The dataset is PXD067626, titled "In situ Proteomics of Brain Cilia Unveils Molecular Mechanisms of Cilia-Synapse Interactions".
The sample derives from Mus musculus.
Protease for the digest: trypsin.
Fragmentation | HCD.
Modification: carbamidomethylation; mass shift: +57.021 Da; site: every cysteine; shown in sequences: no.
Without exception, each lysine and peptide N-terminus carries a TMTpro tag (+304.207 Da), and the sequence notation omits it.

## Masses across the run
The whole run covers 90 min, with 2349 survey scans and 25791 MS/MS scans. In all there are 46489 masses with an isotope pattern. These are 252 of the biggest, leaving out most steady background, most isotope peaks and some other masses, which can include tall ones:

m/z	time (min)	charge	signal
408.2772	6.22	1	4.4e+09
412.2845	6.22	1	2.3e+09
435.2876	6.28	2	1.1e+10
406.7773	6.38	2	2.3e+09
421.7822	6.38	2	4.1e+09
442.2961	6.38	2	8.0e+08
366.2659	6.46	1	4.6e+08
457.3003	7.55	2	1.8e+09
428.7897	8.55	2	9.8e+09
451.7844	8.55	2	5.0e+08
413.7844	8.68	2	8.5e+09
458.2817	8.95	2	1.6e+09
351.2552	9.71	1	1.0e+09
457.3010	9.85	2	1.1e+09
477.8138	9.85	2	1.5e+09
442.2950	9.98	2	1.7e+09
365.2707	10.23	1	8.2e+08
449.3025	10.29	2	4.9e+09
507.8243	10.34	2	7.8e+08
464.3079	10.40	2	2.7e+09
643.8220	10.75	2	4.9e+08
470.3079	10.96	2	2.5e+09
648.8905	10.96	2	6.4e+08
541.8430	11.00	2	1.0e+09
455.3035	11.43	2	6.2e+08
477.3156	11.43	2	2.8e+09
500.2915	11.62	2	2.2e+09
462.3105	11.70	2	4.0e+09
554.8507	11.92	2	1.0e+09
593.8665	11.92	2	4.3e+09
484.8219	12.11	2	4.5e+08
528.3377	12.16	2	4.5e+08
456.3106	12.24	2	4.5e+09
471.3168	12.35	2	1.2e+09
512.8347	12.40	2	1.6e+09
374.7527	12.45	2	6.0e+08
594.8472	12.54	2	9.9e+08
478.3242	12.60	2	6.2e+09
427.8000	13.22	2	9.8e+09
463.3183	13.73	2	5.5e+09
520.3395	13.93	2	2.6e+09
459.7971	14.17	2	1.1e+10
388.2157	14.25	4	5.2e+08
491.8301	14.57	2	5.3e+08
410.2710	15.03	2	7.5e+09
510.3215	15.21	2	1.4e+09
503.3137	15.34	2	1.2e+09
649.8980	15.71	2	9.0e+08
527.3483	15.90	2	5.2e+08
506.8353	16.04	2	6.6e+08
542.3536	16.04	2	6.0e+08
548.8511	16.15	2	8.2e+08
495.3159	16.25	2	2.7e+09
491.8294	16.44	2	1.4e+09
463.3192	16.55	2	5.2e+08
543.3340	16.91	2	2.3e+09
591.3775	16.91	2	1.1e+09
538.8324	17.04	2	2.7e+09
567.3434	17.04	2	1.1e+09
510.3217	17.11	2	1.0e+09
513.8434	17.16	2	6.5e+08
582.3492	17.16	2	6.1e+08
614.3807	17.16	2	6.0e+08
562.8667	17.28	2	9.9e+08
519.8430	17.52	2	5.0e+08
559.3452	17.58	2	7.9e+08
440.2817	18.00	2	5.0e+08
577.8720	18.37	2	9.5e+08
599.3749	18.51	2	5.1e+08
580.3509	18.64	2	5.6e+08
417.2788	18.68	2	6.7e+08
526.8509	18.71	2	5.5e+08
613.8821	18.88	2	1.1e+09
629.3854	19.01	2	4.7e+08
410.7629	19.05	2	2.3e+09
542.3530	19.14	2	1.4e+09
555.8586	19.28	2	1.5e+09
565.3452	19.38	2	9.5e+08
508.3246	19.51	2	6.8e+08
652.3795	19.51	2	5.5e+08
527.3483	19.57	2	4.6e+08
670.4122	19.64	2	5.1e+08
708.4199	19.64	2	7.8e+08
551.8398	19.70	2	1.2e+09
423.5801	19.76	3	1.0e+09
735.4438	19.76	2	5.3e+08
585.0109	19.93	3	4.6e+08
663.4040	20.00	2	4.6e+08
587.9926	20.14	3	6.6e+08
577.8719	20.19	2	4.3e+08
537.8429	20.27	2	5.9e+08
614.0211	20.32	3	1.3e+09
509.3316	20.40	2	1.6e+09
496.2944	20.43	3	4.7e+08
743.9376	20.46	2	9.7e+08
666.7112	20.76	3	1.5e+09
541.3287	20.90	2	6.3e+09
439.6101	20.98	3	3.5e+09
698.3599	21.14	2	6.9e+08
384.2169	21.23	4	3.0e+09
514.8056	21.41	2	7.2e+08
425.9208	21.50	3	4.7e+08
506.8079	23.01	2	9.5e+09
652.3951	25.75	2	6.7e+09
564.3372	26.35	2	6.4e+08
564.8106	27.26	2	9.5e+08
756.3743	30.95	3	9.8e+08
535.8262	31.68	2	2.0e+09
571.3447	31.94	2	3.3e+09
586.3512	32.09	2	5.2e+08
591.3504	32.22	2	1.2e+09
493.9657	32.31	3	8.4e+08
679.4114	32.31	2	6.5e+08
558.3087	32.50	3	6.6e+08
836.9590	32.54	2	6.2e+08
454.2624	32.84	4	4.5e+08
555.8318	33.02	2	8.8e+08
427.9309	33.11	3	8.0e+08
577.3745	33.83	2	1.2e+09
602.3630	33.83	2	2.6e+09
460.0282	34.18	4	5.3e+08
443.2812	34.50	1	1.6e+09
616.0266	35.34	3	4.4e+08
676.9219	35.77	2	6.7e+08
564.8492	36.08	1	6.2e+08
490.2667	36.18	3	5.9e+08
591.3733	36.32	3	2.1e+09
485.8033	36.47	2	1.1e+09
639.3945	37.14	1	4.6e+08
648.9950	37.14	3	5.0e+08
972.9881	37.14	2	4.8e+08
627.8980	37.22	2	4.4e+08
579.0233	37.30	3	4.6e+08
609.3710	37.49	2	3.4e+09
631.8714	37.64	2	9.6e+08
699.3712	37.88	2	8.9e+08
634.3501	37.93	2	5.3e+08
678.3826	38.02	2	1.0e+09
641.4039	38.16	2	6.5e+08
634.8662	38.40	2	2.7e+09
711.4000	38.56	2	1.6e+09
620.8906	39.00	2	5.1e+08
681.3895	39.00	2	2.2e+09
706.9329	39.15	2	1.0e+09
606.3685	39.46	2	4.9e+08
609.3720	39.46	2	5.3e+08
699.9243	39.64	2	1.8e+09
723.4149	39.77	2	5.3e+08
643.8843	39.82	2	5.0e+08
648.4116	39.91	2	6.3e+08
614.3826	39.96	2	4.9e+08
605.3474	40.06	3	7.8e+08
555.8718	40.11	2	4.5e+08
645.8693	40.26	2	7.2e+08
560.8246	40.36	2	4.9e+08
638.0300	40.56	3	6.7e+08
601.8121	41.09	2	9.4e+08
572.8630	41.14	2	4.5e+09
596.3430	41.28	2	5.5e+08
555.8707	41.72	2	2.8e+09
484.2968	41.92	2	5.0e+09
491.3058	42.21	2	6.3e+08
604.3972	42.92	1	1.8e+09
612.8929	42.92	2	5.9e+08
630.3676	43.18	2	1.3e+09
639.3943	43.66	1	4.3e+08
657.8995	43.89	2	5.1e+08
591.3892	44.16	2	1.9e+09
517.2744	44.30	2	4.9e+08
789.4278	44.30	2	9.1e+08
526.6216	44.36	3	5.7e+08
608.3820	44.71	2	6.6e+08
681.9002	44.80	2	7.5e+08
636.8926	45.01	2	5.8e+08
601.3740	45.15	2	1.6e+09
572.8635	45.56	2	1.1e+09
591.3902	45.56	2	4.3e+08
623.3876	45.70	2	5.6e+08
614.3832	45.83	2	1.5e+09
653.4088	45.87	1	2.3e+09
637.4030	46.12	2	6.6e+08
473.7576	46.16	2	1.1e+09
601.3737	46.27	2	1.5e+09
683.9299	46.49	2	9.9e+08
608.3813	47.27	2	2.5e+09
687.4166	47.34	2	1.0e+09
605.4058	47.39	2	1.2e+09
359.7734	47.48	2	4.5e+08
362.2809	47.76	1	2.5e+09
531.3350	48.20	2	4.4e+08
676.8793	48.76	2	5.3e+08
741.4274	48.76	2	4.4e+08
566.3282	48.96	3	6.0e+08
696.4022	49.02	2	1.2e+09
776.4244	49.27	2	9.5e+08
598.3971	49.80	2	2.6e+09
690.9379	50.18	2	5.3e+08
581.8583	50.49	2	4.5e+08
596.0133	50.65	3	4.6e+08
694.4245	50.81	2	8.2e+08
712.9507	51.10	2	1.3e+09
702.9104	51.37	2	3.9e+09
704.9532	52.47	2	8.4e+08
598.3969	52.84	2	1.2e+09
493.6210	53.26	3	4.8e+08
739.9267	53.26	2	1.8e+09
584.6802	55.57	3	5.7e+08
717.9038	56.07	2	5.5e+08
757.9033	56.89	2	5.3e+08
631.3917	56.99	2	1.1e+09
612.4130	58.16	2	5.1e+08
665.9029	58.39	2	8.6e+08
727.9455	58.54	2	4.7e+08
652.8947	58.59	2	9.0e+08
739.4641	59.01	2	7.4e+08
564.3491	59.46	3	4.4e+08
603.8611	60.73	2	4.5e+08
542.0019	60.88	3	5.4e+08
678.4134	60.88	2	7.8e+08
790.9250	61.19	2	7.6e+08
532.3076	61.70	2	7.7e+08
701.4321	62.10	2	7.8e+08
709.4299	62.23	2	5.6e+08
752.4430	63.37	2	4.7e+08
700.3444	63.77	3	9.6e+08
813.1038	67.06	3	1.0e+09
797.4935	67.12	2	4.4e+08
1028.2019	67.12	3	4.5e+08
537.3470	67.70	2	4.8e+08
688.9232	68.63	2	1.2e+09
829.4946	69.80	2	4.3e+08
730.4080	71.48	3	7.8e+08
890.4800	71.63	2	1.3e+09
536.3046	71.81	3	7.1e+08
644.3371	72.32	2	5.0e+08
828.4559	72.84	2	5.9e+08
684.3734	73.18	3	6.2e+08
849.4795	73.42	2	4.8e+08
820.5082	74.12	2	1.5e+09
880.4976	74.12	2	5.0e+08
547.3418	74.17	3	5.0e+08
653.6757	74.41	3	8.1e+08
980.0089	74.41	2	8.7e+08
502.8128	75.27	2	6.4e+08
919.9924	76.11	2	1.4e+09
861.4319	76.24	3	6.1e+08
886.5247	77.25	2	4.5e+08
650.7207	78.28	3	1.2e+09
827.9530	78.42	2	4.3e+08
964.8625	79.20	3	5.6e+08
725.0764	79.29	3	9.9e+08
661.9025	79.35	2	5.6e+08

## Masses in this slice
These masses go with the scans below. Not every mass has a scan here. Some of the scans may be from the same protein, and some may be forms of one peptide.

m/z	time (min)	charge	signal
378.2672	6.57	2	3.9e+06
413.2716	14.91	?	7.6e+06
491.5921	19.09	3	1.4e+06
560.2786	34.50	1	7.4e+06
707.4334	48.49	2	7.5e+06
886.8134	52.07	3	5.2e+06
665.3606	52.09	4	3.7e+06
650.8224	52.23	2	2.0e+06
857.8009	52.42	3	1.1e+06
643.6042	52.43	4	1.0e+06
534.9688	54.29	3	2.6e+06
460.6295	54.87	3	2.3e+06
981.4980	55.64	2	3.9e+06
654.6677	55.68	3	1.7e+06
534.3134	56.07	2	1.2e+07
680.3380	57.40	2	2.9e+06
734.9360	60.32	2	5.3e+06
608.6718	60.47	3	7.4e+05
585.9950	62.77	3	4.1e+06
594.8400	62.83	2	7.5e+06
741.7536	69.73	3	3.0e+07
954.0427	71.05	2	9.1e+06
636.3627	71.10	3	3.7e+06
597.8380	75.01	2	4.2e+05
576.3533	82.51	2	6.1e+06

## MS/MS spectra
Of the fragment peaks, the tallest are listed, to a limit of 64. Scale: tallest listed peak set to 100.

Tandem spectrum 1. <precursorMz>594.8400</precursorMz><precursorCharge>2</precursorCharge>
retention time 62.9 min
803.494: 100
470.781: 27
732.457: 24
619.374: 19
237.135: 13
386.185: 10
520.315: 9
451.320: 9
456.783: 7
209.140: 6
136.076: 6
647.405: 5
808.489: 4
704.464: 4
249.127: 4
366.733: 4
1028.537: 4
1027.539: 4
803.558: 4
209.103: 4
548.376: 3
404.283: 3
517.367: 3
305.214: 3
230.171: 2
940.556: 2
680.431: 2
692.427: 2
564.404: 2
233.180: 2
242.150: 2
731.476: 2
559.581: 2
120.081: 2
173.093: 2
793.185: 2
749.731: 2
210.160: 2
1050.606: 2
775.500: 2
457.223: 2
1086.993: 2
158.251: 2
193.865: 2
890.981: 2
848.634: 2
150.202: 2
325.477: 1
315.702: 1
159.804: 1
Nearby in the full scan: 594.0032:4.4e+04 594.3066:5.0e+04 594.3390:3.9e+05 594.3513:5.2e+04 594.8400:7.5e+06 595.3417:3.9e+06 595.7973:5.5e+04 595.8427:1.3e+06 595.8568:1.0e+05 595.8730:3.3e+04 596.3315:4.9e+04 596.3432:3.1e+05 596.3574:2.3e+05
Ion assignments:
| m/z | ion |
|---|---|
| 249.13 | y(2) |
| 386.19 | y(3) |
| 457.22 | y(4) |
| 619.37 | b(3) |
| 732.46 | b(4) |
| 803.49 | b(5) |
| 940.56 | b(6) |
| 470.78 | b(6)²⁺ |
| 520.32 | b(7)²⁺ |
| 704.46 | a(4) |
| 775.50 | a(5) |
| 209.10 | int. AH |
| 209.14 | int. HV-CO |
| 237.14 | int. HV |
| 305.21 | whole tag |
Peptide call: LSNLAHVM (very high, 98%)

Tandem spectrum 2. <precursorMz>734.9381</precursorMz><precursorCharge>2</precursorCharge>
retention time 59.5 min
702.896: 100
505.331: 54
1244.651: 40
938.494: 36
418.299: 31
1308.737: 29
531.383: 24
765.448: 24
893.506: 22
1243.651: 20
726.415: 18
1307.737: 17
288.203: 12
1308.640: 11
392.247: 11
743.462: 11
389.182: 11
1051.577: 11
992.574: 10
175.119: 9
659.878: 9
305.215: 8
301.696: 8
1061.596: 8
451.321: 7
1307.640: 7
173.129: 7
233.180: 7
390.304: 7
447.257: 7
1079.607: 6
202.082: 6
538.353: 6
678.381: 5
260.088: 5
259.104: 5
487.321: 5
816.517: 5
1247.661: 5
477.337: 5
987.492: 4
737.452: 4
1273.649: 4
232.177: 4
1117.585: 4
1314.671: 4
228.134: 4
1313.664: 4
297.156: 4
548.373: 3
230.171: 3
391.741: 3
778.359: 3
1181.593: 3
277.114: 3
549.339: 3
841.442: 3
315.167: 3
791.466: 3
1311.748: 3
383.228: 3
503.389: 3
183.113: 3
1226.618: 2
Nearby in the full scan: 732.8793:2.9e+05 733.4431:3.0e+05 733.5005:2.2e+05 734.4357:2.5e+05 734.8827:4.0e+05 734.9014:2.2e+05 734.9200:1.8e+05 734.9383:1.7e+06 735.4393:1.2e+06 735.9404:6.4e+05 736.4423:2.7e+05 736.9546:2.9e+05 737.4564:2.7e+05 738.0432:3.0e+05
Ion assignments:
| m/z | ion |
|---|---|
| 451.32 | y(1) |
| 538.35 | y(2) |
| 726.42 | y(4) |
| 841.44 | y(5) |
| 938.49 | y(6) |
| 1051.58 | y(7) |
| 418.30 | b(1) |
| 531.38 | b(2) |
| 743.46 | b(4) |
| 390.30 | a(1) |
| 503.39 | a(2) |
| 305.22 | whole tag |
Peptide call: LLPDGMSK (very high, 99%)

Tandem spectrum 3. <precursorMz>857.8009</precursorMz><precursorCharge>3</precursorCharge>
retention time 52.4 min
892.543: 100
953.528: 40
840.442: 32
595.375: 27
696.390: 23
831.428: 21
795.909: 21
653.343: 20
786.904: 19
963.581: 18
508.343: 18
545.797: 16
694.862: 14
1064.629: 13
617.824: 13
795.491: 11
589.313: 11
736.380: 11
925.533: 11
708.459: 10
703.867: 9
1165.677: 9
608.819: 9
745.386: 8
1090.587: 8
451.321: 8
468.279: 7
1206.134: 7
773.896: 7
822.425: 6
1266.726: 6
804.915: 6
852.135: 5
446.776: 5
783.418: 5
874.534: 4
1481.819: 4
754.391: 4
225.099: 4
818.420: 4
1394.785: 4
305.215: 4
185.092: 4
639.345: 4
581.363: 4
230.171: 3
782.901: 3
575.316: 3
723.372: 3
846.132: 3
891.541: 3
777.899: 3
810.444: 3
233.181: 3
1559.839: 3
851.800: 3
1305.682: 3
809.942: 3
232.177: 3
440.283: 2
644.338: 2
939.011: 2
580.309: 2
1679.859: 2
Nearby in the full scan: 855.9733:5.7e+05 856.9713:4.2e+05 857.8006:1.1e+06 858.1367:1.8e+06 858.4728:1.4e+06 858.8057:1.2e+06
Ion assignments:
| m/z | ion |
|---|---|
| 451.32 | y(1) |
| 508.34 | y(2) |
| 595.38 | y(3) |
| 708.46 | y(4) |
| 795.49 | y(5) |
| 892.54 | y(6) |
| 446.78 | y(6)²⁺ |
| 963.58 | y(7) |
| 1064.63 | y(8) |
| 1165.68 | y(9) |
| 1266.73 | y(10) |
| 1394.79 | y(12) |
| 1481.82 | y(13) |
| 809.94 | y(14)²⁺ |
| 468.28 | b(1) |
| 581.36 | b(2) |
| 696.39 | b(3) |
| 783.42 | b(4) |
| 840.44 | b(5) |
| 953.53 | b(6) |
| 1090.59 | b(7) |
| 545.80 | b(7)²⁺ |
| 589.31 | b(8)²⁺ |
| 617.82 | b(9)²⁺ |
| 1305.68 | b(10) |
| 653.34 | b(10)²⁺ |
| 703.87 | b(11)²⁺ |
| 754.39 | b(12)²⁺ |
| 804.92 | b(13)²⁺ |
| 1679.86 | b(14) |
| 874.53 | y(6)-H2O |
| 580.31 | b(8)-H2O²⁺ |
| 608.82 | b(9)-H2O²⁺ |
| 644.34 | b(10)-H2O²⁺ |
| 694.86 | b(11)-H2O²⁺ |
| 745.39 | b(12)-H2O²⁺ |
| 795.91 | b(13)-H2O²⁺ |
| 831.43 | b(14)-H2O²⁺ |
| 440.28 | a(1) |
| 925.53 | a(6) |
| 851.80 | p-H2O³⁺ |
| 852.14 | p-NH3³⁺ |
| 185.09 | int. PS |
| 225.10 | int. HS |
| 305.22 | whole tag |
| 810.44 | y(14)²⁺ iso1 |
Peptide call: YLDSGIHSGATTTAPSLSGK (very high, 99%)

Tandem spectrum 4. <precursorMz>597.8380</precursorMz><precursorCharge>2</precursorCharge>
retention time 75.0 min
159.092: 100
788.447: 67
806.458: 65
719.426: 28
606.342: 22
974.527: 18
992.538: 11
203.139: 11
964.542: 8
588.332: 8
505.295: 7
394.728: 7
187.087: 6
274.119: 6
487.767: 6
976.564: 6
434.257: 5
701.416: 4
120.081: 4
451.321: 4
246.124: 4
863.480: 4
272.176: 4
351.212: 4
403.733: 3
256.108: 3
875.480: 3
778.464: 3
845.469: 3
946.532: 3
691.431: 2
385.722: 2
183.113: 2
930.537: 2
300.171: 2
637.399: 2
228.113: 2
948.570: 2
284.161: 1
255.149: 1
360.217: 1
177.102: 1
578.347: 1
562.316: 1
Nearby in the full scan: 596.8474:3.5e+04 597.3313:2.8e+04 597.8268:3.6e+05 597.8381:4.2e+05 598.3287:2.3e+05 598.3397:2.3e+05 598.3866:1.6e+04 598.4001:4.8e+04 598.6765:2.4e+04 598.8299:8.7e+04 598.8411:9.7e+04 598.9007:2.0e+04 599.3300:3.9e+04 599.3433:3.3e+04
Ion assignments:
| m/z | ion |
|---|---|
| 203.14 | y(2) |
| 434.26 | b(1) |
| 505.30 | b(2) |
| 606.34 | b(3) |
| 719.43 | b(4) |
| 806.46 | b(5) |
| 992.54 | b(6) |
| 588.33 | b(3)-H2O |
| 701.42 | b(4)-H2O |
| 788.45 | b(5)-H2O |
| 974.53 | b(6)-H2O |
| 578.35 | a(3) |
| 691.43 | a(4) |
| 778.46 | a(5) |
| 964.54 | a(6) |
| 246.12 | int. SW-CO |
| 256.11 | int. SW-H2O |
| 272.18 | int. WL-CO |
| 274.12 | int. SW |
| 300.17 | int. WL |
| 159.09 | imm(W) |
Peptide call: EATLSWLA (very high, 99%)

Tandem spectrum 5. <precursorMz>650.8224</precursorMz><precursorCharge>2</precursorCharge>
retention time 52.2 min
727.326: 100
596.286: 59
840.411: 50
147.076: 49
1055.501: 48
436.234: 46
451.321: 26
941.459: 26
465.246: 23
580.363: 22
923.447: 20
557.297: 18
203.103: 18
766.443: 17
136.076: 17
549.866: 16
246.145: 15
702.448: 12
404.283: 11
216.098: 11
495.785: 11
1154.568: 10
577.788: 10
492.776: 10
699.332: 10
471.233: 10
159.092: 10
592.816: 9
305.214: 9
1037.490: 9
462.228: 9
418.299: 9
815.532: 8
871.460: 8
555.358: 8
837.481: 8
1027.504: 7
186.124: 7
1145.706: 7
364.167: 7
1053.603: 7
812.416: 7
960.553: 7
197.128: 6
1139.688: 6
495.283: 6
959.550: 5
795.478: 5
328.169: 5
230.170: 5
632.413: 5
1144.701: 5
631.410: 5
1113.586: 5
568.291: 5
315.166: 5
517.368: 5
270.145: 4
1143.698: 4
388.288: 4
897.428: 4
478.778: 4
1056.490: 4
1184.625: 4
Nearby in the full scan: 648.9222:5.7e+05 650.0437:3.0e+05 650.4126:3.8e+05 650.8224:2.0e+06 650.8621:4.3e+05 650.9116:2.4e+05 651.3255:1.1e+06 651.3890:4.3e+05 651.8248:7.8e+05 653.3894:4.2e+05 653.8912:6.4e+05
Ion assignments:
| m/z | ion |
|---|---|
| 147.08 | y(1) |
| 246.15 | y(2) |
| 465.25 | b(1) |
| 596.29 | b(2) |
| 727.33 | b(3) |
| 840.41 | b(4) |
| 941.46 | b(5) |
| 1055.50 | b(6) |
| 1154.57 | b(7) |
| 557.30 | y(5)-NH3 |
| 923.45 | b(5)-H2O |
| 1037.49 | b(6)-H2O |
| 568.29 | a(2) |
| 699.33 | a(3) |
| 812.42 | a(4) |
| 1027.50 | a(6) |
| 216.10 | int. TN |
| 315.17 | int. TNV |
| 305.21 | whole tag |
Peptide call: CMMLTNVQ (very high, 99%)

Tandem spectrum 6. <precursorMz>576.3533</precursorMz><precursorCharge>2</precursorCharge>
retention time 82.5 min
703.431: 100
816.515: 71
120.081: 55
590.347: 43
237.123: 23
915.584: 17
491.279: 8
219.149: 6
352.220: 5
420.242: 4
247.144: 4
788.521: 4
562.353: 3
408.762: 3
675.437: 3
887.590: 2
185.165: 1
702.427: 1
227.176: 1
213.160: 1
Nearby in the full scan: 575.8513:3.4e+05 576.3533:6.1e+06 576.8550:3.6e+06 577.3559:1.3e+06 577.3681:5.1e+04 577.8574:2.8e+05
Ion assignments:
| m/z | ion |
|---|---|
| 237.12 | y(2) |
| 420.24 | b(1) |
| 491.28 | b(2) |
| 590.35 | b(3) |
| 703.43 | b(4) |
| 816.52 | b(5) |
| 915.58 | b(6) |
| 675.44 | a(4) |
| 788.52 | a(5) |
| 887.59 | a(6) |
| 185.17 | int. VL-CO |
| 213.16 | int. VL |
| 219.15 | int. VF-CO |
| 227.18 | int. LL |
| 247.14 | int. VF |
| 120.08 | imm(F) |
Peptide call: DAVLLVFA (very high, 99%)

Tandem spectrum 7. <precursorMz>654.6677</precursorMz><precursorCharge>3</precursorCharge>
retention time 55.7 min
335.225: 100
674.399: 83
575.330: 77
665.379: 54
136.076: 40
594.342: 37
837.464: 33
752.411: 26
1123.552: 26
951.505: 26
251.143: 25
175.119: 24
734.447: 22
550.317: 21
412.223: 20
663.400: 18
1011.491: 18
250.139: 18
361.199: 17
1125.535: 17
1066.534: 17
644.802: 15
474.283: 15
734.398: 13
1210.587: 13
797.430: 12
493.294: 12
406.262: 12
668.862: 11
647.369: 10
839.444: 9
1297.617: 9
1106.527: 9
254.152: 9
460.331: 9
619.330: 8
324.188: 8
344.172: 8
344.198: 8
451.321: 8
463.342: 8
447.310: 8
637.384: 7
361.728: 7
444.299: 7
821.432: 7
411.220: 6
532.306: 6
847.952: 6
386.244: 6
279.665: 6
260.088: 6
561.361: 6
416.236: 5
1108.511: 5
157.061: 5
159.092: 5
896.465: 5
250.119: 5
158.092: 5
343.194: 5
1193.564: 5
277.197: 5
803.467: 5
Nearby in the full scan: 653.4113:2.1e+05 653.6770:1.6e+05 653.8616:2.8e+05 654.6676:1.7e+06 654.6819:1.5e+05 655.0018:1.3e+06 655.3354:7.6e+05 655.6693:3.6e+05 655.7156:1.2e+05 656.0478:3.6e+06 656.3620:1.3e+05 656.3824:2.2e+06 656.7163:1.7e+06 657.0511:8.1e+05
Ion assignments:
| m/z | ion |
|---|---|
| 175.12 | y(1) |
| 361.20 | y(2) |
| 474.28 | y(3) |
| 575.33 | y(4) |
| 674.40 | y(5) |
| 837.46 | y(6) |
| 951.51 | y(7) |
| 1066.53 | y(8) |
| 1123.55 | y(9) |
| 1210.59 | y(10) |
| 1297.62 | y(11) |
| 406.26 | b(1) |
| 493.29 | b(2) |
| 594.34 | b(3) |
| 665.38 | b(4) |
| 752.41 | b(5) |
| 839.44 | b(6) |
| 896.47 | b(7) |
| 1011.49 | b(8) |
| 1125.54 | b(9) |
| 158.09 | y(1)-NH3 |
| 344.17 | y(2)-NH3 |
| 1106.53 | y(9)-NH3 |
| 1193.56 | y(10)-NH3 |
| 647.37 | b(4)-H2O |
| 734.40 | b(5)-H2O |
| 821.43 | b(6)-H2O |
| 1108.51 | b(9)-NH3 |
| 637.38 | a(4) |
| 260.09 | int. SGD |
| 136.08 | imm(Y) |
| 159.09 | imm(W) |
Peptide call: TSTASSGDNYVTLWR (very high, 99%)

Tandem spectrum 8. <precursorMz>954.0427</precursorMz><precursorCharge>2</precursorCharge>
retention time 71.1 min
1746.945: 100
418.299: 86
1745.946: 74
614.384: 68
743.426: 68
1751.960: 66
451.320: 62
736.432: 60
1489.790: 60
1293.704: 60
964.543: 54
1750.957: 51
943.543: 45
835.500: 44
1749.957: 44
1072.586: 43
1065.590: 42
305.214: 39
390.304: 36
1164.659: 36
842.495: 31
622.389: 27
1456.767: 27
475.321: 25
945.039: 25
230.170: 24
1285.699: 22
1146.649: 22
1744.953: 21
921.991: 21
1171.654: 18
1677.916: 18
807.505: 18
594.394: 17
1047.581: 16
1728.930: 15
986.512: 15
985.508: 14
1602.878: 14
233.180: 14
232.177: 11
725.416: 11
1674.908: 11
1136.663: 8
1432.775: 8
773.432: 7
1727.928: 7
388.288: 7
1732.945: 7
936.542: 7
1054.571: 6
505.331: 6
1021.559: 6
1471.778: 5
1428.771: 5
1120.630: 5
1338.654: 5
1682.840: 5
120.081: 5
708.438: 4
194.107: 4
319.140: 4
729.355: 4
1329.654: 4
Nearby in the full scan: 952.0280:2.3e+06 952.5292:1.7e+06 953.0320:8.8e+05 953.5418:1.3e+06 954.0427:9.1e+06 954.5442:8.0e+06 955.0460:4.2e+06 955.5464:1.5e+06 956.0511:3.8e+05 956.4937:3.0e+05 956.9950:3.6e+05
Ion assignments:
| m/z | ion |
|---|---|
| 451.32 | y(1) |
| 614.38 | y(2) |
| 743.43 | y(3) |
| 842.50 | y(4) |
| 943.54 | y(5) |
| 1072.59 | y(6) |
| 1171.65 | y(7) |
| 1285.70 | y(8) |
| 1432.78 | y(9) |
| 1489.79 | y(10) |
| 418.30 | b(1) |
| 475.32 | b(2) |
| 622.39 | b(3) |
| 736.43 | b(4) |
| 835.50 | b(5) |
| 964.54 | b(6) |
| 1065.59 | b(7) |
| 1164.66 | b(8) |
| 1293.70 | b(9) |
| 1456.77 | b(10) |
| 725.42 | y(3)-H2O |
| 1054.57 | y(6)-H2O |
| 1471.78 | y(10)-H2O |
| 1047.58 | b(7)-H2O |
| 1146.65 | b(8)-H2O |
| 390.30 | a(1) |
| 594.39 | a(3) |
| 708.44 | a(4) |
| 807.51 | a(5) |
| 936.54 | a(6) |
| 1136.66 | a(8) |
| 1428.77 | a(10) |
| 945.04 | p-H2O²⁺ |
| 319.14 | int. GFN |
| 120.08 | imm(F) |
| 305.21 | whole tag |
Peptide call: IGFNVETVEYK (very high, 99%)

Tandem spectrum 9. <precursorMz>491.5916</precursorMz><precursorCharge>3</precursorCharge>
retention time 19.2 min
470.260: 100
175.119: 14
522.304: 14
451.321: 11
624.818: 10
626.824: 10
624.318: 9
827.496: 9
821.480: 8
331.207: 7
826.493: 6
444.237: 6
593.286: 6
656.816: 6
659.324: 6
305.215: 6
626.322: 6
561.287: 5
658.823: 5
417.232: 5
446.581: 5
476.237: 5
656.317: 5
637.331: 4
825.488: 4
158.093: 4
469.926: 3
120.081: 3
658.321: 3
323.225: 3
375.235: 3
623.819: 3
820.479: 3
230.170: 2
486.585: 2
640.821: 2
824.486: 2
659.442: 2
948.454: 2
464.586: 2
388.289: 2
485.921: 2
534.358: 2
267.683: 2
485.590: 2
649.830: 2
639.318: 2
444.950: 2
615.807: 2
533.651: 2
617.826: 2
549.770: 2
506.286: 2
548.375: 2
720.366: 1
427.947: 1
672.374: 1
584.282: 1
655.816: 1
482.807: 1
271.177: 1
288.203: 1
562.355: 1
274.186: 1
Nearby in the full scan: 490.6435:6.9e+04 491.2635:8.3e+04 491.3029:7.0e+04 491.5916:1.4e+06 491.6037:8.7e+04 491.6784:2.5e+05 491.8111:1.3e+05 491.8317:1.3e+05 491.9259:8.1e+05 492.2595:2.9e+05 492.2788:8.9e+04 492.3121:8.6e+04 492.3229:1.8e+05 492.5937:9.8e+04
Ion assignments:
| m/z | ion |
|---|---|
| 175.12 | y(1) |
| 288.20 | y(2) |
| 375.24 | y(3) |
| 522.30 | y(4) |
| 637.33 | y(5) |
| 476.24 | b(5)²⁺ |
| 549.77 | b(6)²⁺ |
| 593.29 | b(7)²⁺ |
| 649.83 | b(8)²⁺ |
| 158.09 | y(1)-NH3 |
| 271.18 | y(2)-NH3 |
| 720.37 | y(6)-CH4SO |
| 948.45 | y(8)-CH4SO |
| 672.37 | b(3)-NH3 |
| 584.28 | b(7)-H2O²⁺ |
| 640.82 | b(8)-H2O²⁺ |
| 470.26 | p-CH4SO³⁺ |
| 485.59 | p-H2O³⁺ |
| 485.92 | p-NH3³⁺ |
| 120.08 | imm(F) |
| 305.22 | whole tag |
Peptide call: RNNM(ox)DFSIR (very high, 99%)

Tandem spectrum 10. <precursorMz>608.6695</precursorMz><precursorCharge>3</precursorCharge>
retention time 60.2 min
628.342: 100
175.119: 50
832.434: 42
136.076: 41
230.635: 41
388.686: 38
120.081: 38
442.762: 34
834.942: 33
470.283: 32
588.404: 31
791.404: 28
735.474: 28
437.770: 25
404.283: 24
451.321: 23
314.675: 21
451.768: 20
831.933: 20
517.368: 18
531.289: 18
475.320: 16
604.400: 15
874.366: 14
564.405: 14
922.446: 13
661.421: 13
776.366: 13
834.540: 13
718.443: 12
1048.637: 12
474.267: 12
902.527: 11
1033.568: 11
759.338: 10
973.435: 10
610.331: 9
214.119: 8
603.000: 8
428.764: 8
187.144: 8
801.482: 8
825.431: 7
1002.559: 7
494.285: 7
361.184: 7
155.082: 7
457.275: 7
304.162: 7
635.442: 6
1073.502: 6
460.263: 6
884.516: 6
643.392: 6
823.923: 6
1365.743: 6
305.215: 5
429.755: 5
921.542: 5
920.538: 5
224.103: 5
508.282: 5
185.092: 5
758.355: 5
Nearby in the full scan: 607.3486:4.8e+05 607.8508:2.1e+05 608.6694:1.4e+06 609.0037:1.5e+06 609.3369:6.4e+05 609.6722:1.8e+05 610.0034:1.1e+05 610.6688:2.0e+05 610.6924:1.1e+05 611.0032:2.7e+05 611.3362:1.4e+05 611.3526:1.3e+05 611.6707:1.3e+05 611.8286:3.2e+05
Ion assignments:
| m/z | ion |
|---|---|
| 175.12 | y(1) |
| 304.16 | y(2) |
| 460.26 | y(3) |
| 230.64 | y(3)²⁺ |
| 776.37 | y(6) |
| 388.69 | y(6)²⁺ |
| 475.32 | b(2) |
| 588.40 | b(3) |
| 735.47 | b(4) |
| 834.54 | b(5) |
| 1048.64 | b(7) |
| 758.36 | y(6)-H2O |
| 759.34 | y(6)-NH3 |
| 874.37 | y(7)-NH3 |
| 973.44 | y(8)-NH3 |
| 603.00 | p-NH3³⁺ |
| 120.08 | imm(F) |
| 305.22 | whole tag |
Peptide call: GLIFVVDSNDRER (very high, 99%)

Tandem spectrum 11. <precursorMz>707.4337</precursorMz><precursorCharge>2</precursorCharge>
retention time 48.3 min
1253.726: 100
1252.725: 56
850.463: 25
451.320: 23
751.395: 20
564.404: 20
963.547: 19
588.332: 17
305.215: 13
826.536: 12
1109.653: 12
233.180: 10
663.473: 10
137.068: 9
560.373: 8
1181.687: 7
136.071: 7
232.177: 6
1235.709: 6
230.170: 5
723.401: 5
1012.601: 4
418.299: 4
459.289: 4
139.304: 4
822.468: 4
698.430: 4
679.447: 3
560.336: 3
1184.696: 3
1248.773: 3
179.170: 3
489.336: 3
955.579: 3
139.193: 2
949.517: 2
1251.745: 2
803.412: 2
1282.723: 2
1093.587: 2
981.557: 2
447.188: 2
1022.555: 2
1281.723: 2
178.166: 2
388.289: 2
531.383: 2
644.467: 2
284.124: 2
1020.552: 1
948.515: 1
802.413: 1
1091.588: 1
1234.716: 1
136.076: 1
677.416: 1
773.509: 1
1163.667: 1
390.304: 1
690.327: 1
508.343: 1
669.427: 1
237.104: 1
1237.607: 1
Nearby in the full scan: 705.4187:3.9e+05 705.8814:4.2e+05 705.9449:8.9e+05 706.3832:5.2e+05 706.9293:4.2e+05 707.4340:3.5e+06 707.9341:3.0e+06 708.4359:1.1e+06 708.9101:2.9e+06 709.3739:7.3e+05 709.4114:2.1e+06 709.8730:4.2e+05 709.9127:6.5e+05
Ion assignments:
| m/z | ion |
|---|---|
| 451.32 | y(1) |
| 564.40 | y(2) |
| 663.47 | y(3) |
| 826.54 | y(4) |
| 955.58 | y(5) |
| 1012.60 | y(6) |
| 459.29 | b(2) |
| 588.33 | b(3) |
| 751.40 | b(4) |
| 850.46 | b(5) |
| 963.55 | b(6) |
| 560.34 | a(3) |
| 723.40 | a(4) |
| 822.47 | a(5) |
| 698.43 | p-H2O²⁺ |
| 136.08 | imm(Y) |
| 305.22 | whole tag |
Peptide call: PGEYVLK (high, 85%); PGEYVIK (very low, 10%)

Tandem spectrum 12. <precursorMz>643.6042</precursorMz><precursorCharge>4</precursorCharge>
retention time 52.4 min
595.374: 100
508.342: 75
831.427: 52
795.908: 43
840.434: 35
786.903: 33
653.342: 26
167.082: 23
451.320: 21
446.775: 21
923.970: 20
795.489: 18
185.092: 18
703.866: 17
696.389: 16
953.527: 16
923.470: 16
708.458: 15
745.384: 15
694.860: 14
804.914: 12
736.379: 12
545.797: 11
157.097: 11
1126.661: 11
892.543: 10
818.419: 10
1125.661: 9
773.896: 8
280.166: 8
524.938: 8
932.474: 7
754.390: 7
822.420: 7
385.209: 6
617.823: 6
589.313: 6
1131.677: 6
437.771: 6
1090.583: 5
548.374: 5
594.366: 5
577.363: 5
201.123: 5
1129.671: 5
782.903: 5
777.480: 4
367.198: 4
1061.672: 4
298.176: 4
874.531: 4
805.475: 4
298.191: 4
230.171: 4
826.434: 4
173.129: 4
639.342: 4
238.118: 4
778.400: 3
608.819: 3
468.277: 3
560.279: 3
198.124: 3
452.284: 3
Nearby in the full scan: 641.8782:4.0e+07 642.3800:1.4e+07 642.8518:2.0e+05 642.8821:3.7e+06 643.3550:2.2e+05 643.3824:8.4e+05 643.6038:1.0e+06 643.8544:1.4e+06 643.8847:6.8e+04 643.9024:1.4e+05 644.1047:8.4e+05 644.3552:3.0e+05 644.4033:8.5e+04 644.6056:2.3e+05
The same neutral mass as scan 3, in a different charge state and at about the same time. Shared peaks include that scan's b(13)²⁺, y(1), y(2), y(3), y(4), y(5), y(6) and y(6)²⁺.
Ion assignments:
| m/z | ion |
|---|---|
| 451.32 | y(1) |
| 508.34 | y(2) |
| 595.37 | y(3) |
| 298.19 | y(3)²⁺ |
| 708.46 | y(4) |
| 795.49 | y(5) |
| 892.54 | y(6) |
| 446.78 | y(6)²⁺ |
| 468.28 | b(1) |
| 696.39 | b(3) |
| 953.53 | b(6) |
| 1090.58 | b(7) |
| 545.80 | b(7)²⁺ |
| 589.31 | b(8)²⁺ |
| 617.82 | b(9)²⁺ |
| 653.34 | b(10)²⁺ |
| 703.87 | b(11)²⁺ |
| 754.39 | b(12)²⁺ |
| 804.91 | b(13)²⁺ |
| 932.47 | b(16)²⁺ |
| 577.36 | y(3)-H2O |
| 777.48 | y(5)-H2O |
| 874.53 | y(6)-H2O |
| 437.77 | y(6)-H2O²⁺ |
| 608.82 | b(9)-H2O²⁺ |
| 694.86 | b(11)-H2O²⁺ |
| 745.38 | b(12)-H2O²⁺ |
| 795.91 | b(13)-H2O²⁺ |
| 831.43 | b(14)-H2O²⁺ |
| 923.47 | b(16)-H2O²⁺ |
| 639.34 | p-NH3⁴⁺ |
| 157.10 | int. PS-CO |
| 167.08 | int. PS-H2O |
| 173.13 | int. SL-CO |
| 185.09 | int. PS |
| 201.12 | int. SL |
| 280.17 | int. PSL-H2O |
| 298.18 | int. PSL |
| 385.21 | int. PSLS |
| 923.97 | b(16)-H2O²⁺ iso1 |
Peptide call: YLDSGIHSGATTTAPSLSGK (very high, 99%)

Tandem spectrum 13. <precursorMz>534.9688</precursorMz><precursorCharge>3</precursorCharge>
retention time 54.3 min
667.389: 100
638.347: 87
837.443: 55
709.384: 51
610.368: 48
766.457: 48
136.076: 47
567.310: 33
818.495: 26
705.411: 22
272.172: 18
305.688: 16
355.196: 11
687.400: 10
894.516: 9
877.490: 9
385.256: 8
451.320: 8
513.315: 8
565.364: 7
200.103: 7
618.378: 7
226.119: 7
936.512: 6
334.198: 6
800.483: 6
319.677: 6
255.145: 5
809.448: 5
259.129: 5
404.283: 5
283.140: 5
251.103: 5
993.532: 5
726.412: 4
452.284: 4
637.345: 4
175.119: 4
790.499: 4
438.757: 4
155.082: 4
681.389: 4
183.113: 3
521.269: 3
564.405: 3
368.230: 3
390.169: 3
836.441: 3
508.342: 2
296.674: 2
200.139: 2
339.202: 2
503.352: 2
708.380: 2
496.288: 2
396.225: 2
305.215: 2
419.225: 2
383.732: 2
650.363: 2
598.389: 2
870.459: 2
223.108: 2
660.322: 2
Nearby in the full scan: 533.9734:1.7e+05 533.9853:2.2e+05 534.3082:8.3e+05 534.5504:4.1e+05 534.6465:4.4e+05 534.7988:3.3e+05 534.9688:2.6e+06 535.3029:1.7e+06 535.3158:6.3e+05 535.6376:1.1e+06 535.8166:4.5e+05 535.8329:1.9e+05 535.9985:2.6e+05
Ion assignments:
| m/z | ion |
|---|---|
| 175.12 | y(1) |
| 272.17 | y(2) |
| 385.26 | y(3) |
| 513.32 | y(4) |
| 610.37 | y(5) |
| 305.69 | y(5)²⁺ |
| 667.39 | y(6) |
| 334.20 | y(6)²⁺ |
| 766.46 | y(7) |
| 383.73 | y(7)²⁺ |
| 894.52 | y(8) |
| 452.28 | b(1) |
| 567.31 | b(2) |
| 638.35 | b(3) |
| 709.38 | b(4) |
| 837.44 | b(5) |
| 936.51 | b(6) |
| 993.53 | b(7) |
| 255.15 | y(2)-NH3 |
| 368.23 | y(3)-NH3 |
| 496.29 | y(4)-NH3 |
| 650.36 | y(6)-NH3 |
| 877.49 | y(8)-NH3 |
| 681.39 | a(4) |
| 809.45 | a(5) |
| 155.08 | int. GP |
| 200.10 | int. AQ |
| 226.12 | int. PQ |
| 283.14 | int. GPQ |
| 339.20 | int. PQI |
| 396.23 | int. GPQI |
| 305.22 | whole tag |
Peptide call: FDAAQVGPQIPR (very high, 99%)

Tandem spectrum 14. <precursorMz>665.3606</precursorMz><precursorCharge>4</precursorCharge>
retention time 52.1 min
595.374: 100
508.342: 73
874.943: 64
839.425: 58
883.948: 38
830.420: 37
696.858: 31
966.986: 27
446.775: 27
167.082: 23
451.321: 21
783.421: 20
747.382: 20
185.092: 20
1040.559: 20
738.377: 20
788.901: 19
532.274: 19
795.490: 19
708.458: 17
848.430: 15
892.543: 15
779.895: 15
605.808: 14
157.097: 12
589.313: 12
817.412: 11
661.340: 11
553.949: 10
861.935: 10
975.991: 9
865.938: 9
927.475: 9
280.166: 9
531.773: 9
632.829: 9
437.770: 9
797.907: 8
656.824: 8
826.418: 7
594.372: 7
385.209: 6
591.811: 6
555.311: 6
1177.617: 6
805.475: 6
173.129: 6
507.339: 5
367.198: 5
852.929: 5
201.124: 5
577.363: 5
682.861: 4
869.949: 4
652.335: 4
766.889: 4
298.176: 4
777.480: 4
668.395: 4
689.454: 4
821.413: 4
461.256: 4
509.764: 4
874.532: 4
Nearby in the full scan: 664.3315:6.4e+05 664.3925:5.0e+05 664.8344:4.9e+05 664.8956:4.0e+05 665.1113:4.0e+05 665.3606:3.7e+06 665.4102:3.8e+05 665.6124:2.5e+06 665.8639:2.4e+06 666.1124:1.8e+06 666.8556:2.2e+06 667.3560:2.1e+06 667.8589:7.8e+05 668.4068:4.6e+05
Against scan 12, the neutral mass is about 87.03 Da heavier. Recurring here: that scan's y(1), y(2), y(3), y(4), y(5), y(6) and y(6)²⁺. Shifted by that mass, divided by the ion's charge: that scan's b(1) to 555.31 (b(2) here), b(3) to 783.42 (b(4) here), b(6) to 1040.56 (b(7) here), b(7) to 1177.62 (b(8) here), b(7)²⁺ to 589.31 (b(8)²⁺ here).
Ion assignments:
| m/z | ion |
|---|---|
| 451.32 | y(1) |
| 508.34 | y(2) |
| 595.37 | y(3) |
| 708.46 | y(4) |
| 795.49 | y(5) |
| 892.54 | y(6) |
| 446.78 | y(6)²⁺ |
| 555.31 | b(2) |
| 668.40 | b(3) |
| 783.42 | b(4) |
| 927.48 | b(6) |
| 1040.56 | b(7) |
| 1177.62 | b(8) |
| 589.31 | b(8)²⁺ |
| 632.83 | b(9)²⁺ |
| 661.34 | b(10)²⁺ |
| 696.86 | b(11)²⁺ |
| 747.38 | b(12)²⁺ |
| 797.91 | b(13)²⁺ |
| 848.43 | b(14)²⁺ |
| 883.95 | b(15)²⁺ |
| 975.99 | b(17)²⁺ |
| 577.36 | y(3)-H2O |
| 777.48 | y(5)-H2O |
| 874.53 | y(6)-H2O |
| 437.77 | y(6)-H2O²⁺ |
| 652.34 | b(10)-H2O²⁺ |
| 738.38 | b(12)-H2O²⁺ |
| 788.90 | b(13)-H2O²⁺ |
| 839.43 | b(14)-H2O²⁺ |
| 874.94 | b(15)-H2O²⁺ |
| 966.99 | b(17)-H2O²⁺ |
| 157.10 | int. PS-CO |
| 167.08 | int. PS-H2O |
| 173.13 | int. SL-CO |
| 185.09 | int. PS |
| 201.12 | int. SL |
| 280.17 | int. PSL-H2O |
| 298.18 | int. PSL |
| 385.21 | int. PSLS |
Peptide call: SYLDSGIHSGATTTAPSLSGK (very high, 99%)

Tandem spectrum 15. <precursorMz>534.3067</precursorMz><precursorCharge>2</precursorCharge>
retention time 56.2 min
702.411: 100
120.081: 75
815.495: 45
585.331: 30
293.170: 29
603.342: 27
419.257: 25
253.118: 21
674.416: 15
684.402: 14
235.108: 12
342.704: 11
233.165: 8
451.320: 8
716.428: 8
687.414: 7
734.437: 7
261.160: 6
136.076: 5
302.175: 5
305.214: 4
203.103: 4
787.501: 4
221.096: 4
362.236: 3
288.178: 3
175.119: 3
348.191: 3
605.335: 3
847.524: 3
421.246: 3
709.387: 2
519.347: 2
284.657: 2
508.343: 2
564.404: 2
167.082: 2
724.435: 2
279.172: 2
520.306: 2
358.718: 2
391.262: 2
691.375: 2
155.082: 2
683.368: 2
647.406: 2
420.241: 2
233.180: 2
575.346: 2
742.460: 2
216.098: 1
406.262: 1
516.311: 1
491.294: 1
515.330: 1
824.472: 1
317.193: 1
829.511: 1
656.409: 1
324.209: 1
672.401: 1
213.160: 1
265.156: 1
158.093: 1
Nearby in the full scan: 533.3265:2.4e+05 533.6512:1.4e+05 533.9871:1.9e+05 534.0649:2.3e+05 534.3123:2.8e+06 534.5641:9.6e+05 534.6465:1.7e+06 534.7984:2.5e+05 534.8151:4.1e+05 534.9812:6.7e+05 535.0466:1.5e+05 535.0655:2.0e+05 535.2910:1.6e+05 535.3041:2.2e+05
Ion assignments:
| m/z | ion |
|---|---|
| 253.12 | y(2) |
| 419.26 | b(1) |
| 516.31 | b(2) |
| 603.34 | b(3) |
| 702.41 | b(4) |
| 815.50 | b(5) |
| 235.11 | y(2)-H2O |
| 348.19 | y(3)-H2O |
| 585.33 | b(3)-H2O |
| 684.40 | b(4)-H2O |
| 391.26 | a(1) |
| 575.35 | a(3) |
| 674.42 | a(4) |
| 787.50 | a(5) |
| 213.16 | int. VI |
| 233.17 | int. IF-CO |
| 261.16 | int. IF |
| 120.08 | imm(F) |
| 305.21 | whole tag |
Peptide call: NPSVIFS (high, 90%)

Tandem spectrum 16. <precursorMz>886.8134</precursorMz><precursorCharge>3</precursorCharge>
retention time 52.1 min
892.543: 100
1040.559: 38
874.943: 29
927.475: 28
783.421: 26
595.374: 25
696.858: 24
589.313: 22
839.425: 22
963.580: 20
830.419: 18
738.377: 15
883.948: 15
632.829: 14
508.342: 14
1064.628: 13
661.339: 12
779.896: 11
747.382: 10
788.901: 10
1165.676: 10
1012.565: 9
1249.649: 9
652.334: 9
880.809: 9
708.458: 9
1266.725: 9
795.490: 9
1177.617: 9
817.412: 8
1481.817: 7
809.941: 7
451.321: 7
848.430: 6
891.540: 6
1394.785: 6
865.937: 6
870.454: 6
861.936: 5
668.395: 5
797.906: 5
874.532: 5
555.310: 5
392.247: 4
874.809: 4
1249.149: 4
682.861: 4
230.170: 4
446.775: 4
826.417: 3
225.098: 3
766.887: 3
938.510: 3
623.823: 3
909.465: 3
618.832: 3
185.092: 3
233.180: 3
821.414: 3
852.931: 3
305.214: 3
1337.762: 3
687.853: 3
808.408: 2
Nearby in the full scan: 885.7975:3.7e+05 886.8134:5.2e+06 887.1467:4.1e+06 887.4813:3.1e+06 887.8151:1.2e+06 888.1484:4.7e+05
The same neutral mass as scan 14, in a different charge state and at about the same time. The peaks in common include that scan's b(15)²⁺, y(1), y(2), y(3), y(4), y(5), y(6) and y(6)²⁺.
Ion assignments:
| m/z | ion |
|---|---|
| 451.32 | y(1) |
| 508.34 | y(2) |
| 595.37 | y(3) |
| 708.46 | y(4) |
| 795.49 | y(5) |
| 892.54 | y(6) |
| 446.78 | y(6)²⁺ |
| 963.58 | y(7) |
| 1064.63 | y(8) |
| 1165.68 | y(9) |
| 1266.73 | y(10) |
| 1337.76 | y(11) |
| 1394.79 | y(12) |
| 1481.82 | y(13) |
| 809.94 | y(14)²⁺ |
| 938.51 | y(17)²⁺ |
| 392.25 | b(1) |
| 555.31 | b(2) |
| 668.40 | b(3) |
| 783.42 | b(4) |
| 870.45 | b(5) |
| 927.48 | b(6) |
| 1040.56 | b(7) |
| 1177.62 | b(8) |
| 589.31 | b(8)²⁺ |
| 632.83 | b(9)²⁺ |
| 661.34 | b(10)²⁺ |
| 696.86 | b(11)²⁺ |
| 747.38 | b(12)²⁺ |
| 797.91 | b(13)²⁺ |
| 848.43 | b(14)²⁺ |
| 883.95 | b(15)²⁺ |
| 874.53 | y(6)-H2O |
| 909.47 | b(6)-H2O |
| 623.82 | b(9)-H2O²⁺ |
| 652.33 | b(10)-H2O²⁺ |
| 687.85 | b(11)-H2O²⁺ |
| 738.38 | b(12)-H2O²⁺ |
| 788.90 | b(13)-H2O²⁺ |
| 839.43 | b(14)-H2O²⁺ |
| 874.94 | b(15)-H2O²⁺ |
| 1012.57 | a(7) |
| 880.81 | p-H2O³⁺ |
| 185.09 | int. PS |
| 225.10 | int. HS |
| 305.21 | whole tag |
Peptide call: SYLDSGIHSGATTTAPSLSGK (very high, 99%)

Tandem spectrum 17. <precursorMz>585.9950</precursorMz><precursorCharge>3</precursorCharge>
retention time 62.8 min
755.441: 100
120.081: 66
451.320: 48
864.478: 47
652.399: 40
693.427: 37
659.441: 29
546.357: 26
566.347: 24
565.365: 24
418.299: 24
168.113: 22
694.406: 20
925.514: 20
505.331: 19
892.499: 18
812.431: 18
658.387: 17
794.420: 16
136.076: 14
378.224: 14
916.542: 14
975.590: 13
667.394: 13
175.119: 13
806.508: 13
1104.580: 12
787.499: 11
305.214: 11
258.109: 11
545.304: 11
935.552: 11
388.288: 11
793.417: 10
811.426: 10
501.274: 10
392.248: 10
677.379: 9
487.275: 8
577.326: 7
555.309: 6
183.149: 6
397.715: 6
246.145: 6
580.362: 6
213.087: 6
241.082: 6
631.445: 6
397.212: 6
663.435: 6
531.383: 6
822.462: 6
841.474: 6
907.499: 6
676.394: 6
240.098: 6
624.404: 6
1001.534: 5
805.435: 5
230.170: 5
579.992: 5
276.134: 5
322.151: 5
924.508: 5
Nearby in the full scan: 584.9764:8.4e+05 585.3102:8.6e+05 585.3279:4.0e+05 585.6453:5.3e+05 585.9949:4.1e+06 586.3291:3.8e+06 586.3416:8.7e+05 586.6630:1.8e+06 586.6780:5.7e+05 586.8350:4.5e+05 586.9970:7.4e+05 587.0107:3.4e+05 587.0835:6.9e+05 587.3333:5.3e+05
Ion assignments:
| m/z | ion |
|---|---|
| 175.12 | y(1) |
| 545.30 | y(4) |
| 658.39 | y(5) |
| 755.44 | y(6) |
| 378.22 | y(6)²⁺ |
| 892.50 | y(7) |
| 1104.58 | y(9) |
| 392.25 | b(1) |
| 505.33 | b(2) |
| 652.40 | b(3) |
| 864.48 | b(5) |
| 1001.53 | b(6) |
| 501.27 | b(6)²⁺ |
| 624.40 | a(3) |
| 579.99 | p-H2O³⁺ |
| 120.08 | imm(F) |
| 305.21 | whole tag |
Peptide call: SLFPDHPLLQER (very high, 99%)

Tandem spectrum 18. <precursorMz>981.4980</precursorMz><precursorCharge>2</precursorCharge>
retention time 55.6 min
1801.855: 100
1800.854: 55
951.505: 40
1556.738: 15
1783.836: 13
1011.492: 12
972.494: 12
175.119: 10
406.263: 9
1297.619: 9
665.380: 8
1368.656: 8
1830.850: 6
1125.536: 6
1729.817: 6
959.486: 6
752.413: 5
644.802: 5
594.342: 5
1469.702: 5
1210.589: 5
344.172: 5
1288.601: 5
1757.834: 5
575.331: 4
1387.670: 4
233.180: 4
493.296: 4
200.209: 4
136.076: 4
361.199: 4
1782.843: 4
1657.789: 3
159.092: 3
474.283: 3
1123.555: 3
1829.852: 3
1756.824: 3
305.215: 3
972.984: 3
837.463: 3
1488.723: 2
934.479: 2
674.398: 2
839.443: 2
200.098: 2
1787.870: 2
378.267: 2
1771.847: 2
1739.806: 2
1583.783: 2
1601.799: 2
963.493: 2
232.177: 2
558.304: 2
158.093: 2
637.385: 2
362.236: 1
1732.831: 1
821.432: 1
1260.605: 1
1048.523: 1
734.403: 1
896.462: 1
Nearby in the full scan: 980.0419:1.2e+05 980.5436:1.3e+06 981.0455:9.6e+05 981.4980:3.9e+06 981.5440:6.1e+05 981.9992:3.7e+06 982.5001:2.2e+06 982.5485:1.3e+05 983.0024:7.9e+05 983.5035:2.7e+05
Same neutral mass as scan 7, in a different charge state and at about the same time. Recurring here: that scan's y(3), y(4), y(5), y(6), y(7), y(9), y(10) and y(11).
Ion assignments:
| m/z | ion |
|---|---|
| 175.12 | y(1) |
| 361.20 | y(2) |
| 474.28 | y(3) |
| 575.33 | y(4) |
| 674.40 | y(5) |
| 837.46 | y(6) |
| 951.51 | y(7) |
| 1123.56 | y(9) |
| 1210.59 | y(10) |
| 1297.62 | y(11) |
| 1368.66 | y(12) |
| 1469.70 | y(13) |
| 1556.74 | y(14) |
| 406.26 | b(1) |
| 493.30 | b(2) |
| 594.34 | b(3) |
| 665.38 | b(4) |
| 752.41 | b(5) |
| 839.44 | b(6) |
| 896.46 | b(7) |
| 1011.49 | b(8) |
| 1125.54 | b(9) |
| 1288.60 | b(10) |
| 1387.67 | b(11) |
| 1488.72 | b(12) |
| 1601.80 | b(13) |
| 1787.87 | b(14) |
| 158.09 | y(1)-NH3 |
| 344.17 | y(2)-NH3 |
| 558.30 | y(4)-NH3 |
| 934.48 | y(7)-NH3 |
| 1048.52 | y(8)-H2O |
| 734.40 | b(5)-H2O |
| 821.43 | b(6)-H2O |
| 1583.78 | b(13)-H2O |
| 378.27 | a(1) |
| 637.39 | a(4) |
| 1260.61 | a(10) |
| 972.49 | p-H2O²⁺ |
| 972.98 | p-NH3²⁺ |
| 136.08 | imm(Y) |
| 159.09 | imm(W) |
| 305.22 | whole tag |
Peptide call: TSTASSGDNYVTLWR (very high, 99%)

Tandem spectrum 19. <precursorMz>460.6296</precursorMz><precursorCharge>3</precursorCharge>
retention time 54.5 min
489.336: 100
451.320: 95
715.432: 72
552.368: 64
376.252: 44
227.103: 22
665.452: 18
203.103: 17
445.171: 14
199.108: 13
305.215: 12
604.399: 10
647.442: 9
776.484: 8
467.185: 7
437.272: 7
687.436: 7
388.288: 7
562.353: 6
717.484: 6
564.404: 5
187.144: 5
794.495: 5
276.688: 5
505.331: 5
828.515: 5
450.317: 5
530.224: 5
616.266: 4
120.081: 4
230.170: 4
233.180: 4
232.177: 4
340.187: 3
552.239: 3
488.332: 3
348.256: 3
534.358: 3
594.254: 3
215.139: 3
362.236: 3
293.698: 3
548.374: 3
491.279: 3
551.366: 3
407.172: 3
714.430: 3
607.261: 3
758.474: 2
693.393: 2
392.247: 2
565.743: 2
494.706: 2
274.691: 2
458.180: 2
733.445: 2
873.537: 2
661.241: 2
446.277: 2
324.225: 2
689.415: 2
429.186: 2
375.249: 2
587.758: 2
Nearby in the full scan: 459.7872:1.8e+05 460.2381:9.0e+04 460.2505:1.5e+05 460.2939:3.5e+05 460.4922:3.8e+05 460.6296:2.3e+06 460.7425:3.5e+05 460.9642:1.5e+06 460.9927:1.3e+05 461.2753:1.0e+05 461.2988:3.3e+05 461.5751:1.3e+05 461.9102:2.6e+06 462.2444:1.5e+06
Ion assignments:
| m/z | ion |
|---|---|
| 451.32 | y(1) |
| 552.37 | y(2) |
| 276.69 | y(2)²⁺ |
| 665.45 | y(3) |
| 794.50 | y(4) |
| 446.28 | y(5)²⁺ |
| 376.25 | b(1) |
| 489.34 | b(2) |
| 715.43 | b(4) |
| 828.52 | b(5) |
| 534.36 | y(2)-H2O |
| 647.44 | y(3)-H2O |
| 324.23 | y(3)-H2O²⁺ |
| 776.48 | y(4)-H2O |
| 873.54 | y(5)-H2O |
| 437.27 | y(5)-H2O²⁺ |
| 348.26 | a(1) |
| 687.44 | a(4) |
| 187.14 | int. LT-CO |
| 199.11 | int. PE-CO |
| 215.14 | int. LT |
| 227.10 | int. PE |
| 340.19 | int. LPE |
| 305.22 | whole tag |
Peptide call: ALPELTK (low, 50%); AIPELTK (low, 50%)

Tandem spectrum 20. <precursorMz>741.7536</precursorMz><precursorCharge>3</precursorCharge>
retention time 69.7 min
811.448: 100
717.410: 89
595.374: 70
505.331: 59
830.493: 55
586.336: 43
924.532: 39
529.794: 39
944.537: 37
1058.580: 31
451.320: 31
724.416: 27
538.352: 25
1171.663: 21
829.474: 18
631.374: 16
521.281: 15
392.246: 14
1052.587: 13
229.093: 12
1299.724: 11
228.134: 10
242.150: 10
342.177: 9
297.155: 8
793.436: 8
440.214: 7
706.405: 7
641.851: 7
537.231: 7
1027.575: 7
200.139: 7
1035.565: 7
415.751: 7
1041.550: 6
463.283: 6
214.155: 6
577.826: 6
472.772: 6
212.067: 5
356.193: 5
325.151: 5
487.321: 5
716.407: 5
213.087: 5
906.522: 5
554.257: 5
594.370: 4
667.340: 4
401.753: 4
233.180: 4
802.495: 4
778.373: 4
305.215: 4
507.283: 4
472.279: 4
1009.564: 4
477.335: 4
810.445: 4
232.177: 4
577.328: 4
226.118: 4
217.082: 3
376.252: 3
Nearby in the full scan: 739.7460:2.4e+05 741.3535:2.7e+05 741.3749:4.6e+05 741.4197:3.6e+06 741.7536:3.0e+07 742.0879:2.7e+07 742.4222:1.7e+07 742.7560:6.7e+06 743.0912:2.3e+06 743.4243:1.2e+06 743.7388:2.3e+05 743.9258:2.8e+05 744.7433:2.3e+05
Ion assignments:
| m/z | ion |
|---|---|
| 451.32 | y(1) |
| 538.35 | y(2) |
| 595.37 | y(3) |
| 724.42 | y(4) |
| 811.45 | y(5) |
| 924.53 | y(6) |
| 1052.59 | y(7) |
| 392.25 | b(1) |
| 505.33 | b(2) |
| 717.41 | b(4) |
| 830.49 | b(5) |
| 944.54 | b(6) |
| 1058.58 | b(7) |
| 1171.66 | b(8) |
| 1299.72 | b(9) |
| 706.41 | y(4)-H2O |
| 793.44 | y(5)-H2O |
| 906.52 | y(6)-H2O |
| 1035.57 | y(7)-NH3 |
| 487.32 | b(2)-H2O |
| 1041.55 | b(7)-NH3 |
| 477.34 | a(2) |
| 802.50 | a(5) |
| 200.14 | int. IN-CO |
| 213.09 | int. PD |
| 214.16 | int. LQ-CO |
| 217.08 | int. SE |
| 228.13 | int. IN |
| 229.09 | int. NN |
| 242.15 | int. LQ |
| 342.18 | int. INN |
| 356.19 | int. NLQ |
| 440.21 | int. PDIN |
| 554.26 | int. PDINN |
| 667.34 | int. PDINNL |
| 305.22 | whole tag |
Peptide call: SLPDINNLQISEGSK (very high, 99%)

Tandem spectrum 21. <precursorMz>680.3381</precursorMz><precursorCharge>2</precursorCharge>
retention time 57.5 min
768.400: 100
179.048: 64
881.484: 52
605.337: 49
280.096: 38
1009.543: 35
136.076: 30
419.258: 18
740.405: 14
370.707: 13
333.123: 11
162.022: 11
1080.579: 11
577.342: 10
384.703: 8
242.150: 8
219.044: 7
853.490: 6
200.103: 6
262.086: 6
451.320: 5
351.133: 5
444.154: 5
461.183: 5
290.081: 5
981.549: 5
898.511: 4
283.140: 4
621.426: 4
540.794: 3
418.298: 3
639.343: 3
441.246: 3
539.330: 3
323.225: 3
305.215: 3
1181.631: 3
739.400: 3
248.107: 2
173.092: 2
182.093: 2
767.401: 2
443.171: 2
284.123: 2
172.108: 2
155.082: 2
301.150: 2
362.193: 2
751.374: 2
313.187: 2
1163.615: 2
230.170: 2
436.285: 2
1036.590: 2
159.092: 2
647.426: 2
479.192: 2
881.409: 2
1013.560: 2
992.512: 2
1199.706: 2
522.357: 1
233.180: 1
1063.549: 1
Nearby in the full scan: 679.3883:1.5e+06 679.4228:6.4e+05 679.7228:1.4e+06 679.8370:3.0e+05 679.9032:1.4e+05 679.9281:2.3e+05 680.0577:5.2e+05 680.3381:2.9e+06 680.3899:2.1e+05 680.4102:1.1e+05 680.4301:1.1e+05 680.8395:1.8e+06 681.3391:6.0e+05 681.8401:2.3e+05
Ion assignments:
| m/z | ion |
|---|---|
| 179.05 | y(1) |
| 280.10 | y(2) |
| 351.13 | y(3) |
| 479.19 | y(4) |
| 419.26 | b(1) |
| 605.34 | b(2) |
| 768.40 | b(3) |
| 881.48 | b(4) |
| 1009.54 | b(5) |
| 1080.58 | b(6) |
| 1181.63 | b(7) |
| 262.09 | y(2)-H2O |
| 333.12 | y(3)-H2O |
| 461.18 | y(4)-H2O |
| 751.37 | b(3)-NH3 |
| 992.51 | b(5)-NH3 |
| 1063.55 | b(6)-NH3 |
| 1163.62 | b(7)-H2O |
| 577.34 | a(2) |
| 740.41 | a(3) |
| 853.49 | a(4) |
| 981.55 | a(5) |
| 155.08 | int. AT-H2O |
| 172.11 | int. QA-CO |
| 173.09 | int. AT |
| 200.10 | int. QA |
| 242.15 | int. IQ |
| 283.14 | int. QAT-H2O |
| 301.15 | int. QAT |
| 313.19 | int. IQA |
| 136.08 | imm(Y) |
| 159.09 | imm(W) |
| 305.22 | whole tag |
Peptide call: NWYIQATC (very high, 99%)

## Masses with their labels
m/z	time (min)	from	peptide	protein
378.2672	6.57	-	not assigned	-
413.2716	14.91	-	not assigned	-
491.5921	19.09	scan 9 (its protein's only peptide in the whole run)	RNNM(ox)DFSIR	Sirpa (rests on one peptide)
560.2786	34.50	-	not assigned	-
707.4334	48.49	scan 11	PGEYVLK	Fry
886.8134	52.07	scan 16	SYLDSGIHSGATTTAPSLSGK	Ctnnb1
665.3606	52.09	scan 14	SYLDSGIHSGATTTAPSLSGK	Ctnnb1
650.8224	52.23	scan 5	CMMLTNVQ	Fry
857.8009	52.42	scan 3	YLDSGIHSGATTTAPSLSGK	Ctnnb1
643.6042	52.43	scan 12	YLDSGIHSGATTTAPSLSGK	Ctnnb1
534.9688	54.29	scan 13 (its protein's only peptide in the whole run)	FDAAQVGPQIPR	Fbxl15 (rests on one peptide)
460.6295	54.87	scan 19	ALPELTK (I or L uncertain)	Ctnnb1 (or a close relative)
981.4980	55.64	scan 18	TSTASSGDNYVTLWR	Fry
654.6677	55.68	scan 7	TSTASSGDNYVTLWR	Fry
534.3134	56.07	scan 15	NPSVIFS	Fry
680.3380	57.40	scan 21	NWYIQATC	Arf1 (or a close relative)
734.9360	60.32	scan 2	LLPDGMSK	Fry
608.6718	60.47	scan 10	GLIFVVDSNDRER	Arf1 (or a close relative)
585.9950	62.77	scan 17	SLFPDHPLLQER	Pgls
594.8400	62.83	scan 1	LSNLAHVM	Fry
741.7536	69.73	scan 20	SLPDINNLQISEGSK	Fry
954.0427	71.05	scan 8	IGFNVETVEYK	Arf1 (or a close relative)
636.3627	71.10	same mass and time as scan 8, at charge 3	IGFNVETVEYK	Arf1 (or a close relative)
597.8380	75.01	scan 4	EATLSWLA	Fry
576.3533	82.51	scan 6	DAVLLVFA	Arf1 (or a close relative)

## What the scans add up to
- Scans 1, 2, 4, 5, 7, 11, 15, 18 and 20: 8 peptides of Protein furry homolog (Fry, E9Q8I9). These scans cover residues 62-68, 577-584, 615-622, 902-916, 2190-2197, 2421-2427, 2586-2600 and 2798-2805 of its 3020 residues.
- Scans 3, 12, 14, 16 and 19: 3 peptides of Catenin beta-1 (Ctnnb1, Q02248). These scans cover residues 29-49 and 152-158 of its 781 residues. 1 of the peptides could also come from a close relative.
- Scans 6, 8, 10 and 21: 4 peptides of ADP-ribosylation factor 1 (Arf1, P84078). These scans cover residues 49-59, 87-99, 118-125 and 152-159 of its 181 residues. Each could also come from a close relative.